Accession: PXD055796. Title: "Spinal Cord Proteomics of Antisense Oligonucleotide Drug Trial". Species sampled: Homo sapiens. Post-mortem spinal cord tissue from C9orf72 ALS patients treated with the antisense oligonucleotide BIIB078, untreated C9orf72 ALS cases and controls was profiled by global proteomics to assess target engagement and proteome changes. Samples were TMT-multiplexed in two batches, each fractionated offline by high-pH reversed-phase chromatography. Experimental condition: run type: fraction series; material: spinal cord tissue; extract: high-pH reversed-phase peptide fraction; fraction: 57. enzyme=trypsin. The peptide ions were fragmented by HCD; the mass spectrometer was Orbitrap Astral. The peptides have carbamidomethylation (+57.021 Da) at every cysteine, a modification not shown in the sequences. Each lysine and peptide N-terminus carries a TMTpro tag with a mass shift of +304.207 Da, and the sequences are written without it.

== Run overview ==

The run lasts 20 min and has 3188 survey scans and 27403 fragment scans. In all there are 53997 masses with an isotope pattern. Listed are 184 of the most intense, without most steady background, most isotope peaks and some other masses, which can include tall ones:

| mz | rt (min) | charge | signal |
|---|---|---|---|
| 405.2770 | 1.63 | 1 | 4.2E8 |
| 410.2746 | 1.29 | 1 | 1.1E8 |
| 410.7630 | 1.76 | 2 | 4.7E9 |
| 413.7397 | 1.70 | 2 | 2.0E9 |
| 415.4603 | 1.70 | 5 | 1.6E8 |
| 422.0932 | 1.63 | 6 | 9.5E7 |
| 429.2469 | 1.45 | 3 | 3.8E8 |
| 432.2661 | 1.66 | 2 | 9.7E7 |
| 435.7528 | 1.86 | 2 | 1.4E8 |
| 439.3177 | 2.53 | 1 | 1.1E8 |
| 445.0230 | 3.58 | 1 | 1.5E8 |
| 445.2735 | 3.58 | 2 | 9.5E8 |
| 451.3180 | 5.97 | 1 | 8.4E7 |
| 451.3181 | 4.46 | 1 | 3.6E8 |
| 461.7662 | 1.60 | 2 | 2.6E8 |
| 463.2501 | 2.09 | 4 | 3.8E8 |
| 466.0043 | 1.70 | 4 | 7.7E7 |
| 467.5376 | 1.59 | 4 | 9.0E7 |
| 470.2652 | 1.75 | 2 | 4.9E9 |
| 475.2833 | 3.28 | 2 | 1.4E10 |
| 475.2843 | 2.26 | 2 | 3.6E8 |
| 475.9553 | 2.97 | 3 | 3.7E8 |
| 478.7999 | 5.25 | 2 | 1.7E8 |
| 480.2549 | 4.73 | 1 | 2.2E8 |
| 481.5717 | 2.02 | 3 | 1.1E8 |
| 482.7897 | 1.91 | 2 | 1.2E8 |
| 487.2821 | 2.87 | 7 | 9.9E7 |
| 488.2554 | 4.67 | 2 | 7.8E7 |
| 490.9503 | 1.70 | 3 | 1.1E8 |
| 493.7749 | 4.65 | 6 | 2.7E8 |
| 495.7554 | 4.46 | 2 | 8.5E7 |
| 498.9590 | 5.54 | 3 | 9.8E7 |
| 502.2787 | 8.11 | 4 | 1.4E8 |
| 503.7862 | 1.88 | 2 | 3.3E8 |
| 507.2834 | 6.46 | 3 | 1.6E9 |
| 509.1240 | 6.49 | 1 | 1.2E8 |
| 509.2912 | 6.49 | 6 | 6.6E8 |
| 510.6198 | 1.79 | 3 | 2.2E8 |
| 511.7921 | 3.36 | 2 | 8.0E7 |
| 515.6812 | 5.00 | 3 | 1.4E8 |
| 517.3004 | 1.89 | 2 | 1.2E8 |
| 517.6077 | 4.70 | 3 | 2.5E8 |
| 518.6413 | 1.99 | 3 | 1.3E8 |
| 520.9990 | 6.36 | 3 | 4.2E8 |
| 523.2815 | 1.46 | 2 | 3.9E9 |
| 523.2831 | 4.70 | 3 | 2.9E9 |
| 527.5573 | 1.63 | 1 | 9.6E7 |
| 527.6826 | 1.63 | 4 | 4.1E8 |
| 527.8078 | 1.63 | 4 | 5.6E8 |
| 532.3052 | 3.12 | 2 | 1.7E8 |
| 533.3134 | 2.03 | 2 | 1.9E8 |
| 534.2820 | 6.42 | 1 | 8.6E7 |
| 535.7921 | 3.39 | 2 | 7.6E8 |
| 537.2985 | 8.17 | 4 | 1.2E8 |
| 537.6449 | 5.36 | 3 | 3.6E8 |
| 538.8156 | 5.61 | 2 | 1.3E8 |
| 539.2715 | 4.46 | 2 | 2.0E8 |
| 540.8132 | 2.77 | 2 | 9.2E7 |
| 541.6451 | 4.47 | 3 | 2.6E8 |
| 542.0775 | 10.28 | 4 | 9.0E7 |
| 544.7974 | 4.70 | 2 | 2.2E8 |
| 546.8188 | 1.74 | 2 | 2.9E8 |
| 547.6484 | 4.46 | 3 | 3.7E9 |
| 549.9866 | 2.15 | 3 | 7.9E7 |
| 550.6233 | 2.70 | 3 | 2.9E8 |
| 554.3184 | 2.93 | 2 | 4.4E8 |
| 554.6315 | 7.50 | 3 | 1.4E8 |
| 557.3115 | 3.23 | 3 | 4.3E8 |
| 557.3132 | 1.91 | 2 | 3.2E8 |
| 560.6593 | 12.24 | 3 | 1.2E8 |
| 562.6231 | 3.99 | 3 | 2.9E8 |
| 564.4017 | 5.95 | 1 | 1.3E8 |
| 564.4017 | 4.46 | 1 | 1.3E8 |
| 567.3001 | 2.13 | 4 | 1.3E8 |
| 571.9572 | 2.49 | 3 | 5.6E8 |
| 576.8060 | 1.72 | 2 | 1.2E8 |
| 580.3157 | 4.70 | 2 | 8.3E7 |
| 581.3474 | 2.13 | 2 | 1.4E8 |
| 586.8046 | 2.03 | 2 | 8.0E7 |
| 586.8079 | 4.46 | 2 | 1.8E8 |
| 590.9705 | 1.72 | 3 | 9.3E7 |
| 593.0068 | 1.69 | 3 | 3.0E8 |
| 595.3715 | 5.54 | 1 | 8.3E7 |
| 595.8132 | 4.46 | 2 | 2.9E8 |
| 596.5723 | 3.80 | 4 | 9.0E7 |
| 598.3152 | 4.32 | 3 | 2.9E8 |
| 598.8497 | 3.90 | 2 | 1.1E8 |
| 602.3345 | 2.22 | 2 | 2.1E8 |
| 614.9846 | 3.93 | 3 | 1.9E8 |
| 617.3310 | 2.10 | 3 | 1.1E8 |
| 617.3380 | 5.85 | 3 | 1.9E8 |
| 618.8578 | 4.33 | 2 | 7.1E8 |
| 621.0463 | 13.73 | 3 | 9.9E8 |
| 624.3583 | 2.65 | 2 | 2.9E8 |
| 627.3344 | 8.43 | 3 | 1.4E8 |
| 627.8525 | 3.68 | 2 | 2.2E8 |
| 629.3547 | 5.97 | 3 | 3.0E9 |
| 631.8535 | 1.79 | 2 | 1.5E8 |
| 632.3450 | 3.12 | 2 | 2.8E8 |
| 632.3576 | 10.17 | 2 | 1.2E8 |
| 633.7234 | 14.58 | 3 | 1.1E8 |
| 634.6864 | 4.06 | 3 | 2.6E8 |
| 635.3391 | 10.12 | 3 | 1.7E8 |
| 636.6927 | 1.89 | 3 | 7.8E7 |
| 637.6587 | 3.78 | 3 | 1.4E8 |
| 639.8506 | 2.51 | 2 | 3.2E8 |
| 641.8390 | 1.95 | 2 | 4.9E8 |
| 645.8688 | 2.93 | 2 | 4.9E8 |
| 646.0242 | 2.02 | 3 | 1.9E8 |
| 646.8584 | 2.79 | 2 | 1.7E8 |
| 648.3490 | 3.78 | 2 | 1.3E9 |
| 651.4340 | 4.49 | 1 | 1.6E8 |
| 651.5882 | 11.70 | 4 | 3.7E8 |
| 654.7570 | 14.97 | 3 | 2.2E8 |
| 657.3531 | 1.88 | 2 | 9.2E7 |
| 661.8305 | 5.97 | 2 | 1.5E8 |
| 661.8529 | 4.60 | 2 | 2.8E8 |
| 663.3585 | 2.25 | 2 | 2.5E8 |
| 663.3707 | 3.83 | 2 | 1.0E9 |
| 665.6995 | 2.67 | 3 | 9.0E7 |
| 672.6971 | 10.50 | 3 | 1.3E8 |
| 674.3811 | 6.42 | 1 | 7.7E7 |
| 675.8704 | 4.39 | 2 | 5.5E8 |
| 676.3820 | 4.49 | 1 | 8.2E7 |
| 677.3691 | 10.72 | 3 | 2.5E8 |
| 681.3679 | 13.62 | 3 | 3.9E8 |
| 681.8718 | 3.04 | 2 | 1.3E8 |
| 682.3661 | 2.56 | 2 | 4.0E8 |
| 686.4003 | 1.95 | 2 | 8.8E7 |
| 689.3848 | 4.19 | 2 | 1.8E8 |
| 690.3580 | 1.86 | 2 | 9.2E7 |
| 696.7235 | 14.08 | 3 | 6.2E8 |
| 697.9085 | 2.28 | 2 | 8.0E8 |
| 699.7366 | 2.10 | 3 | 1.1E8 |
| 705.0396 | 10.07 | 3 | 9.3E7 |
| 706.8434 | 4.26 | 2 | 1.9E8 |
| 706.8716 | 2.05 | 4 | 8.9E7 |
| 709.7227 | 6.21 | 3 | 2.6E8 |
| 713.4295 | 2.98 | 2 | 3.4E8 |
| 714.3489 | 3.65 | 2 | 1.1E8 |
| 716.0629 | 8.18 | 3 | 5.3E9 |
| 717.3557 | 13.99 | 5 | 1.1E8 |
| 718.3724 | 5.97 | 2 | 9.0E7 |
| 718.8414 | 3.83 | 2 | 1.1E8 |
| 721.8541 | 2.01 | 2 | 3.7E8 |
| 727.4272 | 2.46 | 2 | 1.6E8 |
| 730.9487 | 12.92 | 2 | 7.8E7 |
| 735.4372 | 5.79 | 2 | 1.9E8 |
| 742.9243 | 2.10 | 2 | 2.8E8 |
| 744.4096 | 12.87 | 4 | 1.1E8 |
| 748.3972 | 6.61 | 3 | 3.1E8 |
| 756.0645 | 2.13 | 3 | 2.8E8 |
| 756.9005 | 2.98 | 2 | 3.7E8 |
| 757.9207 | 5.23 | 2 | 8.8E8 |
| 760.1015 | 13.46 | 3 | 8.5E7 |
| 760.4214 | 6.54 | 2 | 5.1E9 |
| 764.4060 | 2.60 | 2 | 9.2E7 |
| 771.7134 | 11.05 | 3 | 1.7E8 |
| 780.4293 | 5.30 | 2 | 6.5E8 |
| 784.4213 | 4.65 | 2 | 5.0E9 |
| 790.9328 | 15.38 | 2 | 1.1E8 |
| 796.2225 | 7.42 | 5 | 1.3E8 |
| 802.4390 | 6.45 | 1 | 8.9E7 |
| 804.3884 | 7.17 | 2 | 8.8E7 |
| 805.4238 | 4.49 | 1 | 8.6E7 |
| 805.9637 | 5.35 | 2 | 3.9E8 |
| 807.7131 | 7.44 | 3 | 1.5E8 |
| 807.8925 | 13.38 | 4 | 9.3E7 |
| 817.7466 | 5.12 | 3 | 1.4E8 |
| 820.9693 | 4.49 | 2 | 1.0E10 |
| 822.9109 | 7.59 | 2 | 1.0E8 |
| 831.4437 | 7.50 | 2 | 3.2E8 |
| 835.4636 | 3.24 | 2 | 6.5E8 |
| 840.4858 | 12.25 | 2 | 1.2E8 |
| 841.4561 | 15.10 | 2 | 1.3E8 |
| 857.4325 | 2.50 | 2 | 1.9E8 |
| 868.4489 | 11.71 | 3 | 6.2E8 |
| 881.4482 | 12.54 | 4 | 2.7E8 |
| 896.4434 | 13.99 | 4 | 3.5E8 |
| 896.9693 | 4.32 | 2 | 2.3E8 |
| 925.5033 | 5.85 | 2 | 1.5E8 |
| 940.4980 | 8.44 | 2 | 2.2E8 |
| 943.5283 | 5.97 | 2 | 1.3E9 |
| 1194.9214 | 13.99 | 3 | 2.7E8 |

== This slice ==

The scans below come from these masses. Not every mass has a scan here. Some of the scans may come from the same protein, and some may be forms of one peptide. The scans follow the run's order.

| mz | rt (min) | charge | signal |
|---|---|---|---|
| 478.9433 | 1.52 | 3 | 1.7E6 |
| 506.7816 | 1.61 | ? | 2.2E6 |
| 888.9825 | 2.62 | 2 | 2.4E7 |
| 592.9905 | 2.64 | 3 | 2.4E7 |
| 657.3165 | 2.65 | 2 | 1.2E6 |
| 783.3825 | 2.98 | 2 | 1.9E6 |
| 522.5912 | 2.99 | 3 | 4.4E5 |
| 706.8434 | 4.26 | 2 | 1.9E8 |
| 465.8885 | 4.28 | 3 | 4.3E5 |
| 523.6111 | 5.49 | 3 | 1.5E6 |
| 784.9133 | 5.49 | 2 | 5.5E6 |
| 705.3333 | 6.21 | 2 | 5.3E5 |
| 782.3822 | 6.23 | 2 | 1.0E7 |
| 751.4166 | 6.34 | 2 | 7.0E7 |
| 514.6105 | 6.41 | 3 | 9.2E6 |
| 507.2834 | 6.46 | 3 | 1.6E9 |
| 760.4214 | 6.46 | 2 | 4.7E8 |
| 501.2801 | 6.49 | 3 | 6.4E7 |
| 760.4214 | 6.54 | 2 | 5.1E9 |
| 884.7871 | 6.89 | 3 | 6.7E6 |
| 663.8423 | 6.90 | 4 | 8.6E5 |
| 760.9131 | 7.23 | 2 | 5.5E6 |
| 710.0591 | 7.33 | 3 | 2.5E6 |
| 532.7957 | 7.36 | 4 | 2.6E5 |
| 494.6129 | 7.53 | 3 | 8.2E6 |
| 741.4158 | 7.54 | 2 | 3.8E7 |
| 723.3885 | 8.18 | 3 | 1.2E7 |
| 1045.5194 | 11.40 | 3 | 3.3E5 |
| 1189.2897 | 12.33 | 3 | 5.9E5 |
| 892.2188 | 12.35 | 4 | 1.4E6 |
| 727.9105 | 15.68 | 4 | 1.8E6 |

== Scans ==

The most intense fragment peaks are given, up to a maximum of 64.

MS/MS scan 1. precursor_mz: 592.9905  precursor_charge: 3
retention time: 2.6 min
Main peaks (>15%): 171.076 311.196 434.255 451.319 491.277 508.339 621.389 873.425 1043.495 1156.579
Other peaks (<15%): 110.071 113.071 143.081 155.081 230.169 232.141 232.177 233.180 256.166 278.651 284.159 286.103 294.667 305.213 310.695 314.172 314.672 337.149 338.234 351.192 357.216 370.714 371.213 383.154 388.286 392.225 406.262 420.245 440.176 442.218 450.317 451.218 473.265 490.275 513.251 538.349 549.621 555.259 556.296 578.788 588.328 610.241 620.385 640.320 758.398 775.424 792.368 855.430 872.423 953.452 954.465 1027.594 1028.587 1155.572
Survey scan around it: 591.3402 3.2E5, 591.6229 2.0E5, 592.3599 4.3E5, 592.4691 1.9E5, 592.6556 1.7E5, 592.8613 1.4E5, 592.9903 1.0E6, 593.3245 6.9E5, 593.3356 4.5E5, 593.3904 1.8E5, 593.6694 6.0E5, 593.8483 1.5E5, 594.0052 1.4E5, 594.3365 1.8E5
Matched peaks:
- y1, 451.32
- y2, 508.34
- y3, 621.39
- y3^2+, 311.20
- b1, 434.26
- b2, 491.28
- b3, 588.33
- b5, 758.40
- b6, 873.43
- b8, 1043.50
- b9, 1156.58
- b2-18, 473.27
- a1, 406.26
- internal P[+15.9949]G-28, 143.08
- internal GP, 155.08
- internal P[+15.9949]G, 171.08
- internal P[+15.9949]GL, 284.16
- internal P[+15.9949]GD, 286.10
- internal PP[+15.9949]GD, 383.15
- cleaved tag, 305.21
Possible sequences:
1) EGPP[+15.9949]GDP[+15.9949]GLP[+15.9949]GK 0.75

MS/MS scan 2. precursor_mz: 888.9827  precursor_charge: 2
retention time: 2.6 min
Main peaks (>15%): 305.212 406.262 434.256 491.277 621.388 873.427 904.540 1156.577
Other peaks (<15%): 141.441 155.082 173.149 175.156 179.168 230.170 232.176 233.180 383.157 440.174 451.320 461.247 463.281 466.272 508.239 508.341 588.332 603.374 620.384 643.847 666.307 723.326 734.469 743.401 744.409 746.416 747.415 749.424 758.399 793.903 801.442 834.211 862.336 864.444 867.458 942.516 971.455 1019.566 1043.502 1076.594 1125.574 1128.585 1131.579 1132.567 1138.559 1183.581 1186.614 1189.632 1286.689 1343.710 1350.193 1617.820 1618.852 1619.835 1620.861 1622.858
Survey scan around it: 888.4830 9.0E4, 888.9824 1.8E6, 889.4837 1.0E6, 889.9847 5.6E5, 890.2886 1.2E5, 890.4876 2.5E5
Matched peaks:
- y1, 451.32
- y2, 508.34
- y3, 621.39
- y4, 734.47
- y6, 904.54
- y7, 1019.57
- y8, 1076.59
- y9, 1189.63
- y10, 1286.69
- y10^2+, 643.85
- y11, 1343.71
- b1, 434.26
- b2, 491.28
- b3, 588.33
- b5, 758.40
- b6, 873.43
- b8, 1043.50
- b9, 1156.58
- y3-18, 603.37
- b9-18, 1138.56
- a1, 406.26
- a2, 463.28
- a9, 1128.59
- internal GP, 155.08
- internal PP[+15.9949]GD, 383.16
- cleaved tag, 305.21
Possible sequences:
1) EGPP[+15.9949]GDP[+15.9949]GLP[+15.9949]GK 0.75

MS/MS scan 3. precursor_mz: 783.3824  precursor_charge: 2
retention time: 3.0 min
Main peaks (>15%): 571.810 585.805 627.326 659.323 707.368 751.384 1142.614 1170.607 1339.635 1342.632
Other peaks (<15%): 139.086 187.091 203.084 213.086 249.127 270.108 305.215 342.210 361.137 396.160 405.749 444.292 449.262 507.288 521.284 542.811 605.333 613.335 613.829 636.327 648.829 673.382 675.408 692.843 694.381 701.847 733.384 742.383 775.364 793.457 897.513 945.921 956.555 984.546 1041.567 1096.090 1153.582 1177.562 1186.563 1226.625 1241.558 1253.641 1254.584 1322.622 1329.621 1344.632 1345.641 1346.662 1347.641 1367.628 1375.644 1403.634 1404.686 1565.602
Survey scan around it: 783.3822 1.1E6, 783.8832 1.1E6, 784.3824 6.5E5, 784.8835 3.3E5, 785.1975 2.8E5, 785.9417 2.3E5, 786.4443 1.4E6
Matched peaks:
- y2, 249.13
- y3, 396.16
- b5, 897.51
- b5^2+, 449.26
- b6, 984.55
- b7, 1041.57
- b7^2+, 521.28
- b8, 1170.61
- b8^2+, 585.81
- b9^2+, 659.32
- b3-17, 694.38
- b4-17, 793.46
- b8-17, 1153.58
- b9-64, 1253.64
- a6, 956.56
- a8, 1142.61
- precursor-64^2+, 751.38
- internal SSGE, 361.14
- cleaved tag, 305.22
Possible sequences:
1) RSYVSSGEM[+15.9949]MV 0.99

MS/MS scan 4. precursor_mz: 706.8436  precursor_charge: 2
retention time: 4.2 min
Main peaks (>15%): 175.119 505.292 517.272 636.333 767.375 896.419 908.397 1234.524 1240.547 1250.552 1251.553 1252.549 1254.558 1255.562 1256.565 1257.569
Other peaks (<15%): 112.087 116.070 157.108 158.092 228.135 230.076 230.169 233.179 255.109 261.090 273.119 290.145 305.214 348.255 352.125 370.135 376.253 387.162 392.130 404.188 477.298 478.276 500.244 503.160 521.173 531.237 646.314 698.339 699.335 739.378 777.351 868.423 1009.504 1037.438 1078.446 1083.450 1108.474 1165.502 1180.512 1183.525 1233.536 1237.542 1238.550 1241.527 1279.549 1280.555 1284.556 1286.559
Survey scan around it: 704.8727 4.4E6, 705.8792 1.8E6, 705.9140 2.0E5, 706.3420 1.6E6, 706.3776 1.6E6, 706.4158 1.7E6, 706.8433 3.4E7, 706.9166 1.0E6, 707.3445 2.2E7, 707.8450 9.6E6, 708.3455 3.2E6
Matched peaks:
- y1, 175.12
- y2, 290.15
- y3, 404.19
- y4, 517.27
- y5, 646.31
- y6, 777.35
- y7, 908.40
- y8, 1037.44
- b1, 376.25
- b2, 505.29
- b3, 636.33
- b4, 767.38
- b5, 896.42
- b6, 1009.50
- y1-18, 157.11
- y1-17, 158.09
- y2-17, 273.12
- y3-17, 387.16
- y4-17, 500.24
- a1, 348.26
- a2, 477.30
- a4, 739.38
- a5, 868.42
- precursor-17^2+, 698.34
- internal LN, 228.14
- internal ND, 230.08
- internal EM, 261.09
- internal EMM, 392.13
- internal EMME, 521.17
- imm(R-17), 112.09
- cleaved tag, 305.21
Possible sequences:
1) AEMMELNDR 0.99

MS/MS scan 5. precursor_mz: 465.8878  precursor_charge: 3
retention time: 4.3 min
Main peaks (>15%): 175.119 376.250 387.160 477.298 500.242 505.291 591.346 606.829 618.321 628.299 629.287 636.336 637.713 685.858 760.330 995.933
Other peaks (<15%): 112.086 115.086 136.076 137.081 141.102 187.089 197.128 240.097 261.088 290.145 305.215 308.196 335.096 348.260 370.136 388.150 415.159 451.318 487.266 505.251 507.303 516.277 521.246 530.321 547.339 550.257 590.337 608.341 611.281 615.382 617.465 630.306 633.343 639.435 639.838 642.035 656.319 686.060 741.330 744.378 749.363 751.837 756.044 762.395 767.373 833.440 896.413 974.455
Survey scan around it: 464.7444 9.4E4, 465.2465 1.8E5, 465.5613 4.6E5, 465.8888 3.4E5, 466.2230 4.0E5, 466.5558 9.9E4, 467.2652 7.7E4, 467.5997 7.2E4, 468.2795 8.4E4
Against scan 4, this peptide measures about 17.03 Da lighter. Shared peaks include that scan's b1, b2, b3, b4, b5, y1 and y2. Shifted by that mass: scan 4's y3 to 387.16, y4 to 500.24, y5 to 629.29, y6 to 760.33.
Matched peaks:
- y1, 175.12
- y2, 290.15
- y3, 387.16
- y4, 500.24
- y5, 629.29
- y6, 760.33
- b1, 376.25
- b2, 505.29
- b3, 636.34
- b4, 767.37
- b5, 896.41
- y3-17, 370.14
- y5-18, 611.28
- b3-18, 618.32
- b4-18, 749.36
- a1, 348.26
- a2, 477.30
- a3, 608.34
- internal EM, 261.09
- imm(R-17), 112.09
- cleaved tag, 305.22
Possible sequences:
1) AEMMELN[-17.0265]DR 0.75

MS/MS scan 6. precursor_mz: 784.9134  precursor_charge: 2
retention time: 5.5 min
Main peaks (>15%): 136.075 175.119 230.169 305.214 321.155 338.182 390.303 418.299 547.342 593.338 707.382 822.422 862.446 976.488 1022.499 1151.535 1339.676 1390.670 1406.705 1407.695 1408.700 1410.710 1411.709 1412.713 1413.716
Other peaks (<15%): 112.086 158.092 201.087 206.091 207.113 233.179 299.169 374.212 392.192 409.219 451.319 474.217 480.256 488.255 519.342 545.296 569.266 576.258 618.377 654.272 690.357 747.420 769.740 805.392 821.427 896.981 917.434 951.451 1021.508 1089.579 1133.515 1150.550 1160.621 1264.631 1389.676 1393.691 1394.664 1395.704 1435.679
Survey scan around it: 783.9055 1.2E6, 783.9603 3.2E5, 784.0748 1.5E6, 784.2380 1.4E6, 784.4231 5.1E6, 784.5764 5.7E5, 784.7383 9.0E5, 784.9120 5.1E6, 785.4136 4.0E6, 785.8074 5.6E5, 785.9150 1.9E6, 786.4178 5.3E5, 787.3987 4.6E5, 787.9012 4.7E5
Matched peaks:
- y1, 175.12
- y2, 338.18
- y3, 409.22
- y4, 480.26
- y5, 593.34
- y6, 707.38
- y8, 951.45
- y10, 1151.54
- b1, 418.30
- b2, 547.34
- b3, 618.38
- b4, 747.42
- b5, 862.45
- b6, 976.49
- b7, 1089.58
- b8, 1160.62
- y1-17, 158.09
- y2-17, 321.16
- y3-17, 392.19
- y6-17, 690.36
- y10-18, 1133.52
- a1, 390.30
- a2, 519.34
- internal EA, 201.09
- internal NLA, 299.17
- imm(R-17), 112.09
- imm(Y), 136.08
- cleaved tag, 305.21
Possible sequences:
1) LEAEN[+0.9840]NLAAYR 0.99

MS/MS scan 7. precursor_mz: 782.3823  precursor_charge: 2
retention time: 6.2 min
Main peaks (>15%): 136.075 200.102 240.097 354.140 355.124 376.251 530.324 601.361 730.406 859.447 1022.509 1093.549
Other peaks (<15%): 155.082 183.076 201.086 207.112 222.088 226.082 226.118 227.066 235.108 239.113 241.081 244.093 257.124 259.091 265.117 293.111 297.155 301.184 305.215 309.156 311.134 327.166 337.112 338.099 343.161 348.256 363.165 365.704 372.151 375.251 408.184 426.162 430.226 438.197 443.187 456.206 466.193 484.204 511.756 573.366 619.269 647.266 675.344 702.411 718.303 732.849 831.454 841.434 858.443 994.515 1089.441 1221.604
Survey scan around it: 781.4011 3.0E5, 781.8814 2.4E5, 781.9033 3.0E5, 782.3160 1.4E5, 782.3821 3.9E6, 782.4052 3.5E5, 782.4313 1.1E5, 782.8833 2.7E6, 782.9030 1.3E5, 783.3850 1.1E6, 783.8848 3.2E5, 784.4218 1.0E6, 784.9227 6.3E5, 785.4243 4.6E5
Matched peaks: -
Possible sequences: no peptide assigned

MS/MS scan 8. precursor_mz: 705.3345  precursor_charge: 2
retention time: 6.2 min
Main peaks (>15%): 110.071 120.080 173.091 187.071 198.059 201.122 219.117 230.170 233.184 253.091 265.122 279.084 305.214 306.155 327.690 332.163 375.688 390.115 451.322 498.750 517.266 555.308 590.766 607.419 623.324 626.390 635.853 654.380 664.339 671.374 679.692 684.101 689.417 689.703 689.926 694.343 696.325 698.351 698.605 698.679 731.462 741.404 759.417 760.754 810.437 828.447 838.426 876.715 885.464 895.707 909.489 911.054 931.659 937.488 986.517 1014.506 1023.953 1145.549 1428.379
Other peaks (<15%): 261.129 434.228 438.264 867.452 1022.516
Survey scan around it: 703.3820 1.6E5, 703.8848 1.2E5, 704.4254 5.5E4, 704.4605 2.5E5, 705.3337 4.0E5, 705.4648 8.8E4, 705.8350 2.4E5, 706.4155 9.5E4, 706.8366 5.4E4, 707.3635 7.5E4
Relative to scan 3, the neutral mass is about 156.10 Da lighter. Shifted by that mass: that scan's b5 to 741.40 (b4 here), b6 to 828.45 (b5 here), b7 to 885.46 (b6 here), b8 to 1014.51 (b7 here).
Matched peaks:
- y2, 265.12
- b2, 555.31
- b3, 654.38
- b4, 741.40
- b5, 828.45
- b6, 885.46
- b7, 1014.51
- b8, 1145.55
- y2-64, 201.12
- y3-64, 332.16
- b5-18, 810.44
- b6-18, 867.45
- a3, 626.39
- a7, 986.52
- precursor-18^2+, 696.33
- cleaved tag, 305.21
Possible sequences:
1) SYVSSGEMM[+15.9949]V 0.99

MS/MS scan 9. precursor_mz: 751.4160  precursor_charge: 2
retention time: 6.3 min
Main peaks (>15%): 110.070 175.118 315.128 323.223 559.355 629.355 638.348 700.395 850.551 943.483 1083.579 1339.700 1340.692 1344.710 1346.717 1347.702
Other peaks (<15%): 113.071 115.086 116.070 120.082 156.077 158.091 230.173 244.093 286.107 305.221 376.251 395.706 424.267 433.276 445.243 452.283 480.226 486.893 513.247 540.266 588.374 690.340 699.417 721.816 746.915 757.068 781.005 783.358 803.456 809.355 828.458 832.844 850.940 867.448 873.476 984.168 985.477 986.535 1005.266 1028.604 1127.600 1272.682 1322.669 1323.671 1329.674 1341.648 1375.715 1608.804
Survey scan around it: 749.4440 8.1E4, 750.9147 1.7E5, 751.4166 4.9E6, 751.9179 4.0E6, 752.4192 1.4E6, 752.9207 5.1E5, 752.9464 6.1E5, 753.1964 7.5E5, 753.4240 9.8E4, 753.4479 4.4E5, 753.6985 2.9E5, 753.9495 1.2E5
Matched peaks:
- y1, 175.12
- y5, 559.36
- y8, 873.48
- b3, 629.36
- b4, 700.40
- b5, 828.46
- b6, 943.48
- b8, 1127.60
- y1-17, 158.09
- y10-17, 1083.58
- internal AQD, 315.13
Possible sequences:
1) D[-18.0106]NLAQDLATVR 0.90

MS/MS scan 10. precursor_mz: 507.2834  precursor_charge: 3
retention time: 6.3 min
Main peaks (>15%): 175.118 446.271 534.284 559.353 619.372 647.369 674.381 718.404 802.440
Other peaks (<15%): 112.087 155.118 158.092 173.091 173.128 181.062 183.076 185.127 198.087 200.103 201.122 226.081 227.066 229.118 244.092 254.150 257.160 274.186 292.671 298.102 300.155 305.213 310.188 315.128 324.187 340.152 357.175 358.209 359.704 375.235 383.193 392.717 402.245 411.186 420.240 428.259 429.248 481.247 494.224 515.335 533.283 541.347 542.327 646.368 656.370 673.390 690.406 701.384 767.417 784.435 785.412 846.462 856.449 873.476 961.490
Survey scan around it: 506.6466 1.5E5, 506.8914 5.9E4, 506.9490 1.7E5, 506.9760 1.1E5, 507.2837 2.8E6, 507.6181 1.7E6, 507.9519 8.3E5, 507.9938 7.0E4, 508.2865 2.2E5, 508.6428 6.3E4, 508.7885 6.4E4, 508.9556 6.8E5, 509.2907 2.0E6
Compared with scan 9, the neutral mass is about 18.01 Da heavier. The peaks in common include that scan's y1, y5 and y8. Moved by the same mass: scan 9's b3 to 647.37, b4 to 718.40, b5 to 846.46, b6 to 961.49.
Matched peaks:
- y1, 175.12
- y2, 274.19
- y3, 375.24
- y4, 446.27
- y5, 559.35
- y6, 674.38
- y7, 802.44
- y8, 873.48
- b1, 420.24
- b2, 534.28
- b3, 647.37
- b4, 718.40
- b5, 846.46
- b6, 961.49
- y1-17, 158.09
- y2-17, 257.16
- y3-17, 358.21
- y4-18, 428.26
- y4-17, 429.25
- y5-18, 541.35
- y5-17, 542.33
- y6-18, 656.37
- y7-18, 784.44
- y7-17, 785.41
- y7-18^2+, 392.72
- y8-17, 856.45
- b4-17, 701.38
- a3, 619.37
- a4, 690.41
- internal AT, 173.09
- internal TV-28, 173.13
- internal LA, 185.13
- internal AQ, 200.10
- internal TV, 201.12
- internal DL, 229.12
- internal QD, 244.09
- internal DLA, 300.16
- internal AQD, 315.13
- internal QDL, 357.18
- imm(R-17), 112.09
- cleaved tag, 305.21
Possible sequences:
1) DNLAQDLATVR 0.99

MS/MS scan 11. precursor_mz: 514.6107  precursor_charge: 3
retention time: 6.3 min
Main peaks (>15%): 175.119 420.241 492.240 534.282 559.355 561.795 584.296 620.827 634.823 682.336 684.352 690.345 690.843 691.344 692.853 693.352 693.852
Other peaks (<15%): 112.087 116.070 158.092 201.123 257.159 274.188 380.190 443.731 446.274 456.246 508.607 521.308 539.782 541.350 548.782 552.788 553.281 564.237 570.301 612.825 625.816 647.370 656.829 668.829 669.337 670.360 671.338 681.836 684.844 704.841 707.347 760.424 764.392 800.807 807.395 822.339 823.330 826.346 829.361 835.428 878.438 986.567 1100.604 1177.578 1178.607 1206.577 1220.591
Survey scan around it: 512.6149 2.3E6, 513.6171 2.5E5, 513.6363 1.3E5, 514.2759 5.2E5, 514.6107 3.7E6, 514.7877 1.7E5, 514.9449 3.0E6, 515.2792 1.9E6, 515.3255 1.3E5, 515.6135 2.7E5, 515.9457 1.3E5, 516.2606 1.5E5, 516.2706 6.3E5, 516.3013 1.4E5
Compared with scan 10, the neutral mass is about 21.98 Da heavier. Shared peaks include scan 10's b1, b2, b3, y1, y2, y4 and y5.
Matched peaks:
- y1, 175.12
- y2, 274.19
- y4, 446.27
- y5, 559.36
- y10^2+, 561.80
- b1, 420.24
- b2, 534.28
- b3, 647.37
- y1-17, 158.09
- y2-17, 257.16
- y5-18, 541.35
- y7-17, 807.40
- y8-17, 878.44
- y10-18^2+, 552.79
- y10-17^2+, 553.28
- precursor-18^3+, 508.61
- imm(R-17), 112.09
Possible sequences:
1) DNLAQDLATVR and a sodium ion in place of a proton (+21.982 Da), position not fixed by the fragments 0.90

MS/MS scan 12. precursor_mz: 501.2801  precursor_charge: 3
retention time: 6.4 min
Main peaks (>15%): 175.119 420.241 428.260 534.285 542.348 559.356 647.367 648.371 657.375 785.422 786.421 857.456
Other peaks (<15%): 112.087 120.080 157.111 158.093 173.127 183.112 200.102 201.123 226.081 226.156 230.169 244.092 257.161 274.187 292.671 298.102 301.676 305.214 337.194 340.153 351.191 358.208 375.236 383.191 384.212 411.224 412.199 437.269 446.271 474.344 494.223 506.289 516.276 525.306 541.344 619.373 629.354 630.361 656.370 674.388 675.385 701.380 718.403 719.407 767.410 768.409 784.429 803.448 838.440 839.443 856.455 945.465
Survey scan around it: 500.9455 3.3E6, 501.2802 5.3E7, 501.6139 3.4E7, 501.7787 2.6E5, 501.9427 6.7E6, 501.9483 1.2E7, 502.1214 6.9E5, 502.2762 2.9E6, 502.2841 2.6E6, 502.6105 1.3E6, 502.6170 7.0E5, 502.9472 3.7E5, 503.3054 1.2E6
Against scan 10, the neutral mass is about 18.01 Da lighter. Recurring here: scan 10's b2, b3, b4, y1, y2, y3, y4 and y5. Shifted by that mass: scan 10's y6 to 656.37, y7 to 784.43.
Matched peaks:
- y1, 175.12
- y2, 274.19
- y3, 375.24
- y4, 446.27
- y5, 559.36
- y6, 656.37
- y7, 784.43
- b1, 420.24
- b2, 534.29
- b3, 647.37
- b4, 718.40
- y1-17, 158.09
- y2-17, 257.16
- y3-17, 358.21
- y4-18, 428.26
- y5-18, 541.34
- y7-17, 767.41
- y8-17, 838.44
- b2-18, 516.28
- b3-18, 629.35
- b4-17, 701.38
- a2, 506.29
- a3, 619.37
- internal TV-28, 173.13
- internal TV-18, 183.11
- internal AQ, 200.10
- internal TV, 201.12
- internal QD[-18.0106], 226.08
- internal D[-18.0106]LAT, 383.19
- imm(R-17), 112.09
- cleaved tag, 305.21
Possible sequences:
1) DNLAQD[-18.0106]LATVR 0.85

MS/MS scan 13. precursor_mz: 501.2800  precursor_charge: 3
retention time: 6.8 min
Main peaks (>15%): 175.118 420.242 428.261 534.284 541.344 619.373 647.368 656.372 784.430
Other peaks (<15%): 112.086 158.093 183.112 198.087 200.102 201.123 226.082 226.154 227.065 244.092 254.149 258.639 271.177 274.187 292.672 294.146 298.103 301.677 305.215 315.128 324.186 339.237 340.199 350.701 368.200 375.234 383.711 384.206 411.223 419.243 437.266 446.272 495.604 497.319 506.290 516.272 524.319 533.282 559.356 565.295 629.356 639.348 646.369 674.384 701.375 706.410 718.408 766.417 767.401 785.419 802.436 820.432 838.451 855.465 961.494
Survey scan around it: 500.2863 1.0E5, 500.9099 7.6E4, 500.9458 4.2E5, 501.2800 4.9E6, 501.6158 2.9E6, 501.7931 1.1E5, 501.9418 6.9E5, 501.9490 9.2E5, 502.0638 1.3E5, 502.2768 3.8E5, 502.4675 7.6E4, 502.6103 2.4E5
Matched peaks: -
Possible sequences: unidentified

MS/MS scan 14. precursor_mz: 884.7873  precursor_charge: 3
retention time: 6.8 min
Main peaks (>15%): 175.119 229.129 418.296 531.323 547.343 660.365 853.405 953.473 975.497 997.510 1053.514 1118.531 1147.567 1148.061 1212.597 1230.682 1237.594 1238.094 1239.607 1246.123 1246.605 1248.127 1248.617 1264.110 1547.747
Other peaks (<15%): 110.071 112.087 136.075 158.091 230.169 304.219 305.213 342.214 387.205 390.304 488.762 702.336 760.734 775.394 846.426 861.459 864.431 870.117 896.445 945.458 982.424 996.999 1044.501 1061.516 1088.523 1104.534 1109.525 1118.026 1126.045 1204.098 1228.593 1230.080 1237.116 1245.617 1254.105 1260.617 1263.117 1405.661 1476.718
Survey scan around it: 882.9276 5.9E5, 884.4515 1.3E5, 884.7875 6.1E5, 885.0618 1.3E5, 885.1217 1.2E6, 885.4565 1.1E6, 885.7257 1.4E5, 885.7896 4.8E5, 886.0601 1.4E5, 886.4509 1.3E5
Against scan 6, the neutral mass is about 1083.53 Da heavier. Shared peaks include that scan's b1, b2 and y1.
Matched peaks:
- y1, 175.12
- y5, 531.32
- y6, 660.37
- y7, 775.39
- y8, 846.43
- y16^2+, 896.45
- y17^2+, 953.47
- y19^2+, 1053.51
- y20^2+, 1118.03
- b1, 418.30
- b2, 547.34
- b5, 861.46
- b6, 975.50
- b9, 1230.68
- b15^2+, 997.00
- b16^2+, 1061.52
- b18^2+, 1147.57
- b19^2+, 1204.10
- b20^2+, 1239.61
- y1-17, 158.09
- y2-17, 229.13
- y3-17, 342.21
- y12-17, 1405.66
- y13-17, 1476.72
- y14-17, 1547.75
- y19-18^2+, 1044.50
- y20-17^2+, 1109.53
- b17-17^2+, 1088.52
- a1, 390.30
- imm(R-17), 112.09
- imm(Y), 136.08
- cleaved tag, 305.21
- y20^2+ 13C, 1118.53
- b18^2+ 13C, 1148.06
Possible sequences:
1) LEAENNLAAYRQEADEATLAR 0.99

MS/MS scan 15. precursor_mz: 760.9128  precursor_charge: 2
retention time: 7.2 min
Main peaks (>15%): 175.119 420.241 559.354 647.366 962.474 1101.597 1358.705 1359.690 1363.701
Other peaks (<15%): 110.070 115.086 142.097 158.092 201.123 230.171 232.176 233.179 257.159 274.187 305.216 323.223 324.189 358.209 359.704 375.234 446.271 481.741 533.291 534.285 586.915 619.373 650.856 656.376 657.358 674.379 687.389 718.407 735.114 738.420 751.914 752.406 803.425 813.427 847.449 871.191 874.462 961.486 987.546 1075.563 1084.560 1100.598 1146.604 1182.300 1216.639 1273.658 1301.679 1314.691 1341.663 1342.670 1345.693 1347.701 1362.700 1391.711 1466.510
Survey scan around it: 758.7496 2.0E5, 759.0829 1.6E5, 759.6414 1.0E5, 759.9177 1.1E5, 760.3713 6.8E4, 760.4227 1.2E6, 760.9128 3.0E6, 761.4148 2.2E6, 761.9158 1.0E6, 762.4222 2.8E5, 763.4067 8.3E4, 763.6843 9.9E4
Against scan 10, the neutral mass is about 0.98 Da heavier. Recurring here: scan 10's b3, b4, y1, y2, y3, y4, y5 and y6. Moved by the same mass: that scan's b5 to 847.45, b6 to 962.47, y7 to 803.43, y8 to 874.46.
Matched peaks:
- y1, 175.12
- y2, 274.19
- y3, 375.23
- y4, 446.27
- y5, 559.35
- y6, 674.38
- y7, 803.43
- y8, 874.46
- y9, 987.55
- y10, 1101.60
- b1, 420.24
- b2, 534.29
- b3, 647.37
- b4, 718.41
- b5, 847.45
- b6, 962.47
- b7, 1075.56
- b8, 1146.60
- y1-17, 158.09
- y2-17, 257.16
- y3-17, 358.21
- y6-18, 656.38
- y6-17, 657.36
- y10-17, 1084.56
- a3, 619.37
- precursor-18^2+, 751.91
- precursor-17^2+, 752.41
- internal TV, 201.12
- cleaved tag, 305.22
Possible sequences:
1) DNLAQ[+0.9840]DLATVR 0.99

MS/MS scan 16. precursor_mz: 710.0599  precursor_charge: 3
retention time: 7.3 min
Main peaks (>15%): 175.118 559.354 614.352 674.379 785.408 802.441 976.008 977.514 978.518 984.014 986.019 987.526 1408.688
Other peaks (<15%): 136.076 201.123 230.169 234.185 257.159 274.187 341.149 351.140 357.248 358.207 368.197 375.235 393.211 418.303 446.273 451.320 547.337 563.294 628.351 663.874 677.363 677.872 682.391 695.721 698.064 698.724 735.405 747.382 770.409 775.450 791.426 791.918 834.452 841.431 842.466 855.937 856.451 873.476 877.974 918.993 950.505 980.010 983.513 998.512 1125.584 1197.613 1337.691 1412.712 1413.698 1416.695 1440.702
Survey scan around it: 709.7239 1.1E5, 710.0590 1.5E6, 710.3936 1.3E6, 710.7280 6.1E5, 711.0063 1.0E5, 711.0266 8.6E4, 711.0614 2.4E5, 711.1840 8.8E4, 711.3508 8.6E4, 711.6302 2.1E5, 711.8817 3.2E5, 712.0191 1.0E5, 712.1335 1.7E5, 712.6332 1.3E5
Compared with scan 12, the neutral mass is about 626.34 Da heavier. Recurring here: scan 12's y1, y2, y3, y4 and y5.
Matched peaks:
- y1, 175.12
- y2, 274.19
- y3, 375.24
- y4, 446.27
- y5, 559.35
- y6, 674.38
- y7, 802.44
- y8, 873.48
- y11, 1197.61
- y12^2+, 677.36
- y14^2+, 791.43
- y15^2+, 855.94
- b1, 418.30
- b2, 547.34
- b4, 775.45
- b8^2+, 628.35
- b9^2+, 663.87
- b11^2+, 785.41
- b15^2+, 977.51
- y2-17, 257.16
- y3-17, 358.21
- y7-17^2+, 393.21
- y8-17, 856.45
- b7-17, 1125.58
- b7-17^2+, 563.29
- b14-18^2+, 918.99
- internal TV, 201.12
Possible sequences:
1) LEVERD[-18.0106]NLAQDLATVR 0.85

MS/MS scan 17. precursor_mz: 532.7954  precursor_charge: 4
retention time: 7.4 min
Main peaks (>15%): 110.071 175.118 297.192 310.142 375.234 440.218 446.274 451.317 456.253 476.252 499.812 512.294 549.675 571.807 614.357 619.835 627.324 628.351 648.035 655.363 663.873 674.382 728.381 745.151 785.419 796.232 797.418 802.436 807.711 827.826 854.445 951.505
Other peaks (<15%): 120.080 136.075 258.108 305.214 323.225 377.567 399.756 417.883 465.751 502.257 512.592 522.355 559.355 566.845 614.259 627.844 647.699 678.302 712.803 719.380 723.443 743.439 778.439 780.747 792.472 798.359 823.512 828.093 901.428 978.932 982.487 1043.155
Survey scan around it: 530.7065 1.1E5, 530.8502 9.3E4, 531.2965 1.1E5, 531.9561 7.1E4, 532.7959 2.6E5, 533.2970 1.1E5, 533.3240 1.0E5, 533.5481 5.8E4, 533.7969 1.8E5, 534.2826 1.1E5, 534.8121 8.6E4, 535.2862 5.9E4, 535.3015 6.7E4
Matched peaks:
- y1, 175.12
- y3, 375.23
- y4, 446.27
- y5, 559.36
- y6, 674.38
- y7, 802.44
- b7^2+, 571.81
- b8^2+, 628.35
- b9^2+, 663.87
- b11^2+, 785.42
- b8-17^2+, 619.84
- b9-17^2+, 655.36
- b10-17^2+, 719.38
- cleaved tag, 305.21
Possible sequences:
1) LEVERD[-18.0106]NLAQDLATVR 0.30
2) LE[-18.0106]VERDNLAQDLATVR 0.30
3) LEVE[-18.0106]RDNLAQDLATVR 0.30

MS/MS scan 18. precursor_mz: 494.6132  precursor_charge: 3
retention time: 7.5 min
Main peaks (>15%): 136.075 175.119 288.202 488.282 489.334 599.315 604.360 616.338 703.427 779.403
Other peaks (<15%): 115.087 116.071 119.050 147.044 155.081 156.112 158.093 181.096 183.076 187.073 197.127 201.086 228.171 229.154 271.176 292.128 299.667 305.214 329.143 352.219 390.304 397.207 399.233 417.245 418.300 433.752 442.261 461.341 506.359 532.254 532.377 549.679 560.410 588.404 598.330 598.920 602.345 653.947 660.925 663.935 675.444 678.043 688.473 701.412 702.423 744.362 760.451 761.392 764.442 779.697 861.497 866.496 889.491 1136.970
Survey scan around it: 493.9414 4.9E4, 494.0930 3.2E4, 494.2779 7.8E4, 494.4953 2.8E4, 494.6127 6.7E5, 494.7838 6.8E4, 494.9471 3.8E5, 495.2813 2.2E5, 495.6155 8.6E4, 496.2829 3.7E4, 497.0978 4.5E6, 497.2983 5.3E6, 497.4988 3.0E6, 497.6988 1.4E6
Matched peaks:
- y1, 175.12
- y2, 288.20
- y3, 417.25
- y4, 488.28
- y5, 616.34
- y6, 779.40
- b1, 418.30
- b2, 489.33
- b3, 604.36
- b4, 703.43
- b5, 866.50
- y1-17, 158.09
- y2-17, 271.18
- y3-18, 399.23
- y5-18, 598.33
- y5-17, 599.32
- y5-18^2+, 299.67
- y6-18, 761.39
- a1, 390.30
- a2, 461.34
- internal AE-18, 183.08
- internal AE, 201.09
- internal YQ, 292.13
- internal QAE, 329.14
- imm(Y), 136.08
- cleaved tag, 305.21
Possible sequences:
1) LADVYQAELR 0.99

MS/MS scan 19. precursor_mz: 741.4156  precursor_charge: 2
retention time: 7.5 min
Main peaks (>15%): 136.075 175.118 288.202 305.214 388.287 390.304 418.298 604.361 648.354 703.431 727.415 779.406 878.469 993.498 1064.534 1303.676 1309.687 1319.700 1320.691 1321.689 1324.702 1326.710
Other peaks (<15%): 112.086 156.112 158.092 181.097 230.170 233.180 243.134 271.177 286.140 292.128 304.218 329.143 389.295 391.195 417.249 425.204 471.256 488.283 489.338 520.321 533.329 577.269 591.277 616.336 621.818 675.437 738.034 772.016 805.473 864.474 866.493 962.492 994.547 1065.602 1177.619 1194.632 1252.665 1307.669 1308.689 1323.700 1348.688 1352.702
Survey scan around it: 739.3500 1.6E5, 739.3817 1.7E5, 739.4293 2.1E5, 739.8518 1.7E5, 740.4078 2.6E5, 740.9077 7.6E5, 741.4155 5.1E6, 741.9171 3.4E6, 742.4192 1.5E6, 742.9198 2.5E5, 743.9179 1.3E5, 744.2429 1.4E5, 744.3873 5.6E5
The same neutral mass as scan 18, in a different charge state and at about the same time. The peaks in common include scan 18's b4, b5, y1, y2, y3, y4, y5 and y6.
Matched peaks:
- y1, 175.12
- y2, 288.20
- y3, 417.25
- y4, 488.28
- y5, 616.34
- y6, 779.41
- y7, 878.47
- y8, 993.50
- y9, 1064.53
- b1, 418.30
- b2, 489.34
- b3, 604.36
- b4, 703.43
- b5, 866.49
- b6, 994.55
- b7, 1065.60
- b8, 1194.63
- y1-17, 158.09
- y2-17, 271.18
- y4-17, 471.26
- b8-17, 1177.62
- a1, 390.30
- a4, 675.44
- internal EL, 243.13
- internal ADV, 286.14
- internal YQ, 292.13
- internal QAE, 329.14
- internal VYQ, 391.20
- imm(R-17), 112.09
- imm(Y), 136.08
- cleaved tag, 305.21
Possible sequences:
1) LADVYQAELR 0.99

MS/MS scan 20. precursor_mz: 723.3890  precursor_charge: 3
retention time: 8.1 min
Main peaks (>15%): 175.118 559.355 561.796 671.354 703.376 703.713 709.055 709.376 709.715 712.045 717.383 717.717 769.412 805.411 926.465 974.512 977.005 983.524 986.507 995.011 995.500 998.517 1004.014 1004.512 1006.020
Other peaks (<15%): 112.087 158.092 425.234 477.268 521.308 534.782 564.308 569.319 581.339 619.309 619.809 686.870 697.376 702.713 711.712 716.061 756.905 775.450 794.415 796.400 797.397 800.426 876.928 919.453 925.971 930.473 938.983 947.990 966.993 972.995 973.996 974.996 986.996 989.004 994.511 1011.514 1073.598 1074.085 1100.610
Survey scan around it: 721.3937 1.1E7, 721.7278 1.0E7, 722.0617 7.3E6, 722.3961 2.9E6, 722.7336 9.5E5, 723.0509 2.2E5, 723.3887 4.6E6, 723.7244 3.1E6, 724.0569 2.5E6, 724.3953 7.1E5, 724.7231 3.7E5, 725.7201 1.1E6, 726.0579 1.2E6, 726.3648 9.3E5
Matched peaks:
- y1, 175.12
- y5, 559.36
- y10, 1100.61
- y11^2+, 619.31
- b4, 775.45
- b6^2+, 534.78
- b11^2+, 805.41
- b14^2+, 947.99
- y1-17, 158.09
- b11-18^2+, 796.40
- b14-18^2+, 938.98
- b15-17^2+, 989.00
- precursor-18^3+, 717.38
- precursor-17^3+, 717.72
- imm(R-17), 112.09
- y11^2+ 13C, 619.81
Possible sequences:
1) LEVERDNLAQDLATVR + a sodium ion in place of a proton (+21.982 Da) (site open) 0.40

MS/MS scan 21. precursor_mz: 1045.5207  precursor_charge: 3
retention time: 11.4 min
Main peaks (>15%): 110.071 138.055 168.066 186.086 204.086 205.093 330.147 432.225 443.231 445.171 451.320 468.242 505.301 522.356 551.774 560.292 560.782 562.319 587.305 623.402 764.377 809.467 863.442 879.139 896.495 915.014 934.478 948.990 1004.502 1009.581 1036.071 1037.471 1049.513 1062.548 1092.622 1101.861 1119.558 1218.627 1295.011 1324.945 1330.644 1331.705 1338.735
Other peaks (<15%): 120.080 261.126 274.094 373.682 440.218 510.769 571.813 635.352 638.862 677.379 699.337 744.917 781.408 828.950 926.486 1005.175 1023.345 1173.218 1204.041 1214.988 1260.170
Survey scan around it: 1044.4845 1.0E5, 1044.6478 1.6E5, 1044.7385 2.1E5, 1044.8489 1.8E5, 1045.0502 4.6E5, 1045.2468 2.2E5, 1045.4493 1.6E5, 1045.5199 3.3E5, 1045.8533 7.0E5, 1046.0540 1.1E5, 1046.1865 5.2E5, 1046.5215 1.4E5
Matched peaks:
- y1, 451.32
- y2, 522.36
- b2, 562.32
- b4, 764.38
- b5, 863.44
Possible sequences:
1) QEDSVTELTVEDSGESLEDLMAK picked at isotope +1 0.60

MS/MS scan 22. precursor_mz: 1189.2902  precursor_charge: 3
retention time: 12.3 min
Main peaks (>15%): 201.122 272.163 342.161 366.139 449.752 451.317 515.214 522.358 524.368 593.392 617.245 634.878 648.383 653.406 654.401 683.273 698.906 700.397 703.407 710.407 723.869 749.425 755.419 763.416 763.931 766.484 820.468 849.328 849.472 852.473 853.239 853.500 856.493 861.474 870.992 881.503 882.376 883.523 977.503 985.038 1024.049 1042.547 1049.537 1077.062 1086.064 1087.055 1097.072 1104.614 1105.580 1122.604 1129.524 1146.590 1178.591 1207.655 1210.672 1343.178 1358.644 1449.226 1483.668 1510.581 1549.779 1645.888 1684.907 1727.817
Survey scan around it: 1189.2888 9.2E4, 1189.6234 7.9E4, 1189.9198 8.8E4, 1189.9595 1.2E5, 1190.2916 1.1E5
Matched peaks:
- y1, 451.32
- y2, 522.36
- y3, 653.41
- y4, 766.48
- y5, 881.50
- y8, 1210.67
- y13, 1727.82
- b6^2+, 648.38
- b7^2+, 698.91
- b8^2+, 763.42
- b16^2+, 1178.59
- b19^2+, 1343.18
- b10-18^2+, 861.47
- b14-17^2+, 1077.06
- b15-17^2+, 1105.58
- b23-17^2+, 1549.78
Possible sequences:
1) KQEDSVTELTVEDSGESLEDLMAK 0.90

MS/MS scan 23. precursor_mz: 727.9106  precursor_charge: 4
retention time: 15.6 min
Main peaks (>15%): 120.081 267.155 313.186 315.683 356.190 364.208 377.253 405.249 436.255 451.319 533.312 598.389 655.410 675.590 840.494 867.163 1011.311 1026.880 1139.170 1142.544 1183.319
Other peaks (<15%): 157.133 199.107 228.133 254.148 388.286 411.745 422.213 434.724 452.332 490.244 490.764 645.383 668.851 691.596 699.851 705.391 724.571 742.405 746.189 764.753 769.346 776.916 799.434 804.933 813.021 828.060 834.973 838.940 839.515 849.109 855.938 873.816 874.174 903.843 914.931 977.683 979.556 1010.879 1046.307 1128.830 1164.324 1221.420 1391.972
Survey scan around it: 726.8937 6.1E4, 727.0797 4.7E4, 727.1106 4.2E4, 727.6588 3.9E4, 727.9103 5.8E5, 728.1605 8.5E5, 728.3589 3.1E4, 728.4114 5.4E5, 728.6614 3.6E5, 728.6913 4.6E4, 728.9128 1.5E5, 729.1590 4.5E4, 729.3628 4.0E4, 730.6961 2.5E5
Matched peaks:
- y1, 451.32
- y2, 598.39
- y3, 655.41
- b1, 436.26
- b2, 533.31
- b5, 840.49
- y12-17^2+, 742.41
- y13-18^2+, 799.43
- internal LAGA, 313.19
- internal PPPL, 405.25
- imm(F), 120.08
Possible sequences:
1) MPPPLPTRVDFSLAGALN[+0.9840]AGFK 0.75

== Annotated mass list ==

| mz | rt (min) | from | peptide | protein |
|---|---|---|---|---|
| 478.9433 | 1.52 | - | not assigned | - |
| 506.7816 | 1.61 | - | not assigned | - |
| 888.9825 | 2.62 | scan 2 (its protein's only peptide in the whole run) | EGPP[+15.9949]GDP[+15.9949]GLP[+15.9949]GK (uncertain) | COL21A1 (or a close relative), if the peptide is right (rests on one peptide) |
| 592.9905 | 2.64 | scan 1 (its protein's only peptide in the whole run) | EGPP[+15.9949]GDP[+15.9949]GLP[+15.9949]GK (uncertain) | COL21A1 (or a close relative), if the peptide is right (rests on one peptide) |
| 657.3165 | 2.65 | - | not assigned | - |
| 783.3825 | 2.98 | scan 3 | RSYVSSGEM[+15.9949]MV | GFAP |
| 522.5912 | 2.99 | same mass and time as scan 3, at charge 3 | RSYVSSGEM[+15.9949]MV | GFAP |
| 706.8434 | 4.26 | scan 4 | AEMMELNDR | GFAP |
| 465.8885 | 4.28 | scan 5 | AEMMELN[-17.0265]DR (uncertain) | GFAP, if the peptide is right |
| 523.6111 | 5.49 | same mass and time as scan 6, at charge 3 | LEAEN[+0.9840]NLAAYR | GFAP |
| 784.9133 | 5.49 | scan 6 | LEAEN[+0.9840]NLAAYR | GFAP |
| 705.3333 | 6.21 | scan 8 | SYVSSGEMM[+15.9949]V | GFAP |
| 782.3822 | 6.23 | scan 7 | not assigned | - |
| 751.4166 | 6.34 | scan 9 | D[-18.0106]NLAQDLATVR | GFAP |
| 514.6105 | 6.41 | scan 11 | DNLAQDLATVR plus a sodium ion in place of a proton (+21.982 Da), site not determined | GFAP |
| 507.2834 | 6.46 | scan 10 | DNLAQDLATVR | GFAP |
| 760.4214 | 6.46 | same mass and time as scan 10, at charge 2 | DNLAQDLATVR | GFAP |
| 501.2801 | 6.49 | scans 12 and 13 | DNLAQD[-18.0106]LATVR | GFAP |
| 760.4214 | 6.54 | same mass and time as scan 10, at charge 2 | DNLAQDLATVR | GFAP |
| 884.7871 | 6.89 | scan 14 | LEAENNLAAYRQEADEATLAR | GFAP |
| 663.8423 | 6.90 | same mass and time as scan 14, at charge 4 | LEAENNLAAYRQEADEATLAR | GFAP |
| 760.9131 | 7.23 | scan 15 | DNLAQ[+0.9840]DLATVR | GFAP |
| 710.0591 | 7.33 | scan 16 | LEVERD[-18.0106]NLAQDLATVR | GFAP |
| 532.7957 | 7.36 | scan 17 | LEVERD[-18.0106]NLAQDLATVR (site uncertain) | GFAP |
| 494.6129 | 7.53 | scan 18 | LADVYQAELR | GFAP |
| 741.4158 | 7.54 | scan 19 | LADVYQAELR | GFAP |
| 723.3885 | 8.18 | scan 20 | LEVERDNLAQDLATVR with a sodium ion in place of a proton (+21.982 Da); the site is not settled (only a guess) | GFAP, if the peptide is right |
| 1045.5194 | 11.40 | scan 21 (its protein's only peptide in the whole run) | QEDSVTELTVEDSGESLEDLMAK picked at isotope +1 (uncertain) | UBA5, if the peptide is right (rests on one peptide) |
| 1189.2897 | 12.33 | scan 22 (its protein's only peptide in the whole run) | KQEDSVTELTVEDSGESLEDLMAK | UBA5 (rests on one peptide) |
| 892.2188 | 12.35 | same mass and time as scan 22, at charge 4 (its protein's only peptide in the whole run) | KQEDSVTELTVEDSGESLEDLMAK | UBA5 (rests on one peptide) |
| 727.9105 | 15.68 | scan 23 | MPPPLPTRVDFSLAGALN[+0.9840]AGFK (uncertain) | GFAP, if the peptide is right |

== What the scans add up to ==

- Scans 3, 4, 6, 8, 9, 10, 11, 12, 14, 15, 16, 17, 18 and 19: 8 peptides of Glial fibrillary acidic protein (GFAP, P14136). These scans cover residues 12-22, 71-79, 112-121, 137-152 and 163-183 of its 432 residues. Scans 5, 20 and 23 may belong here too.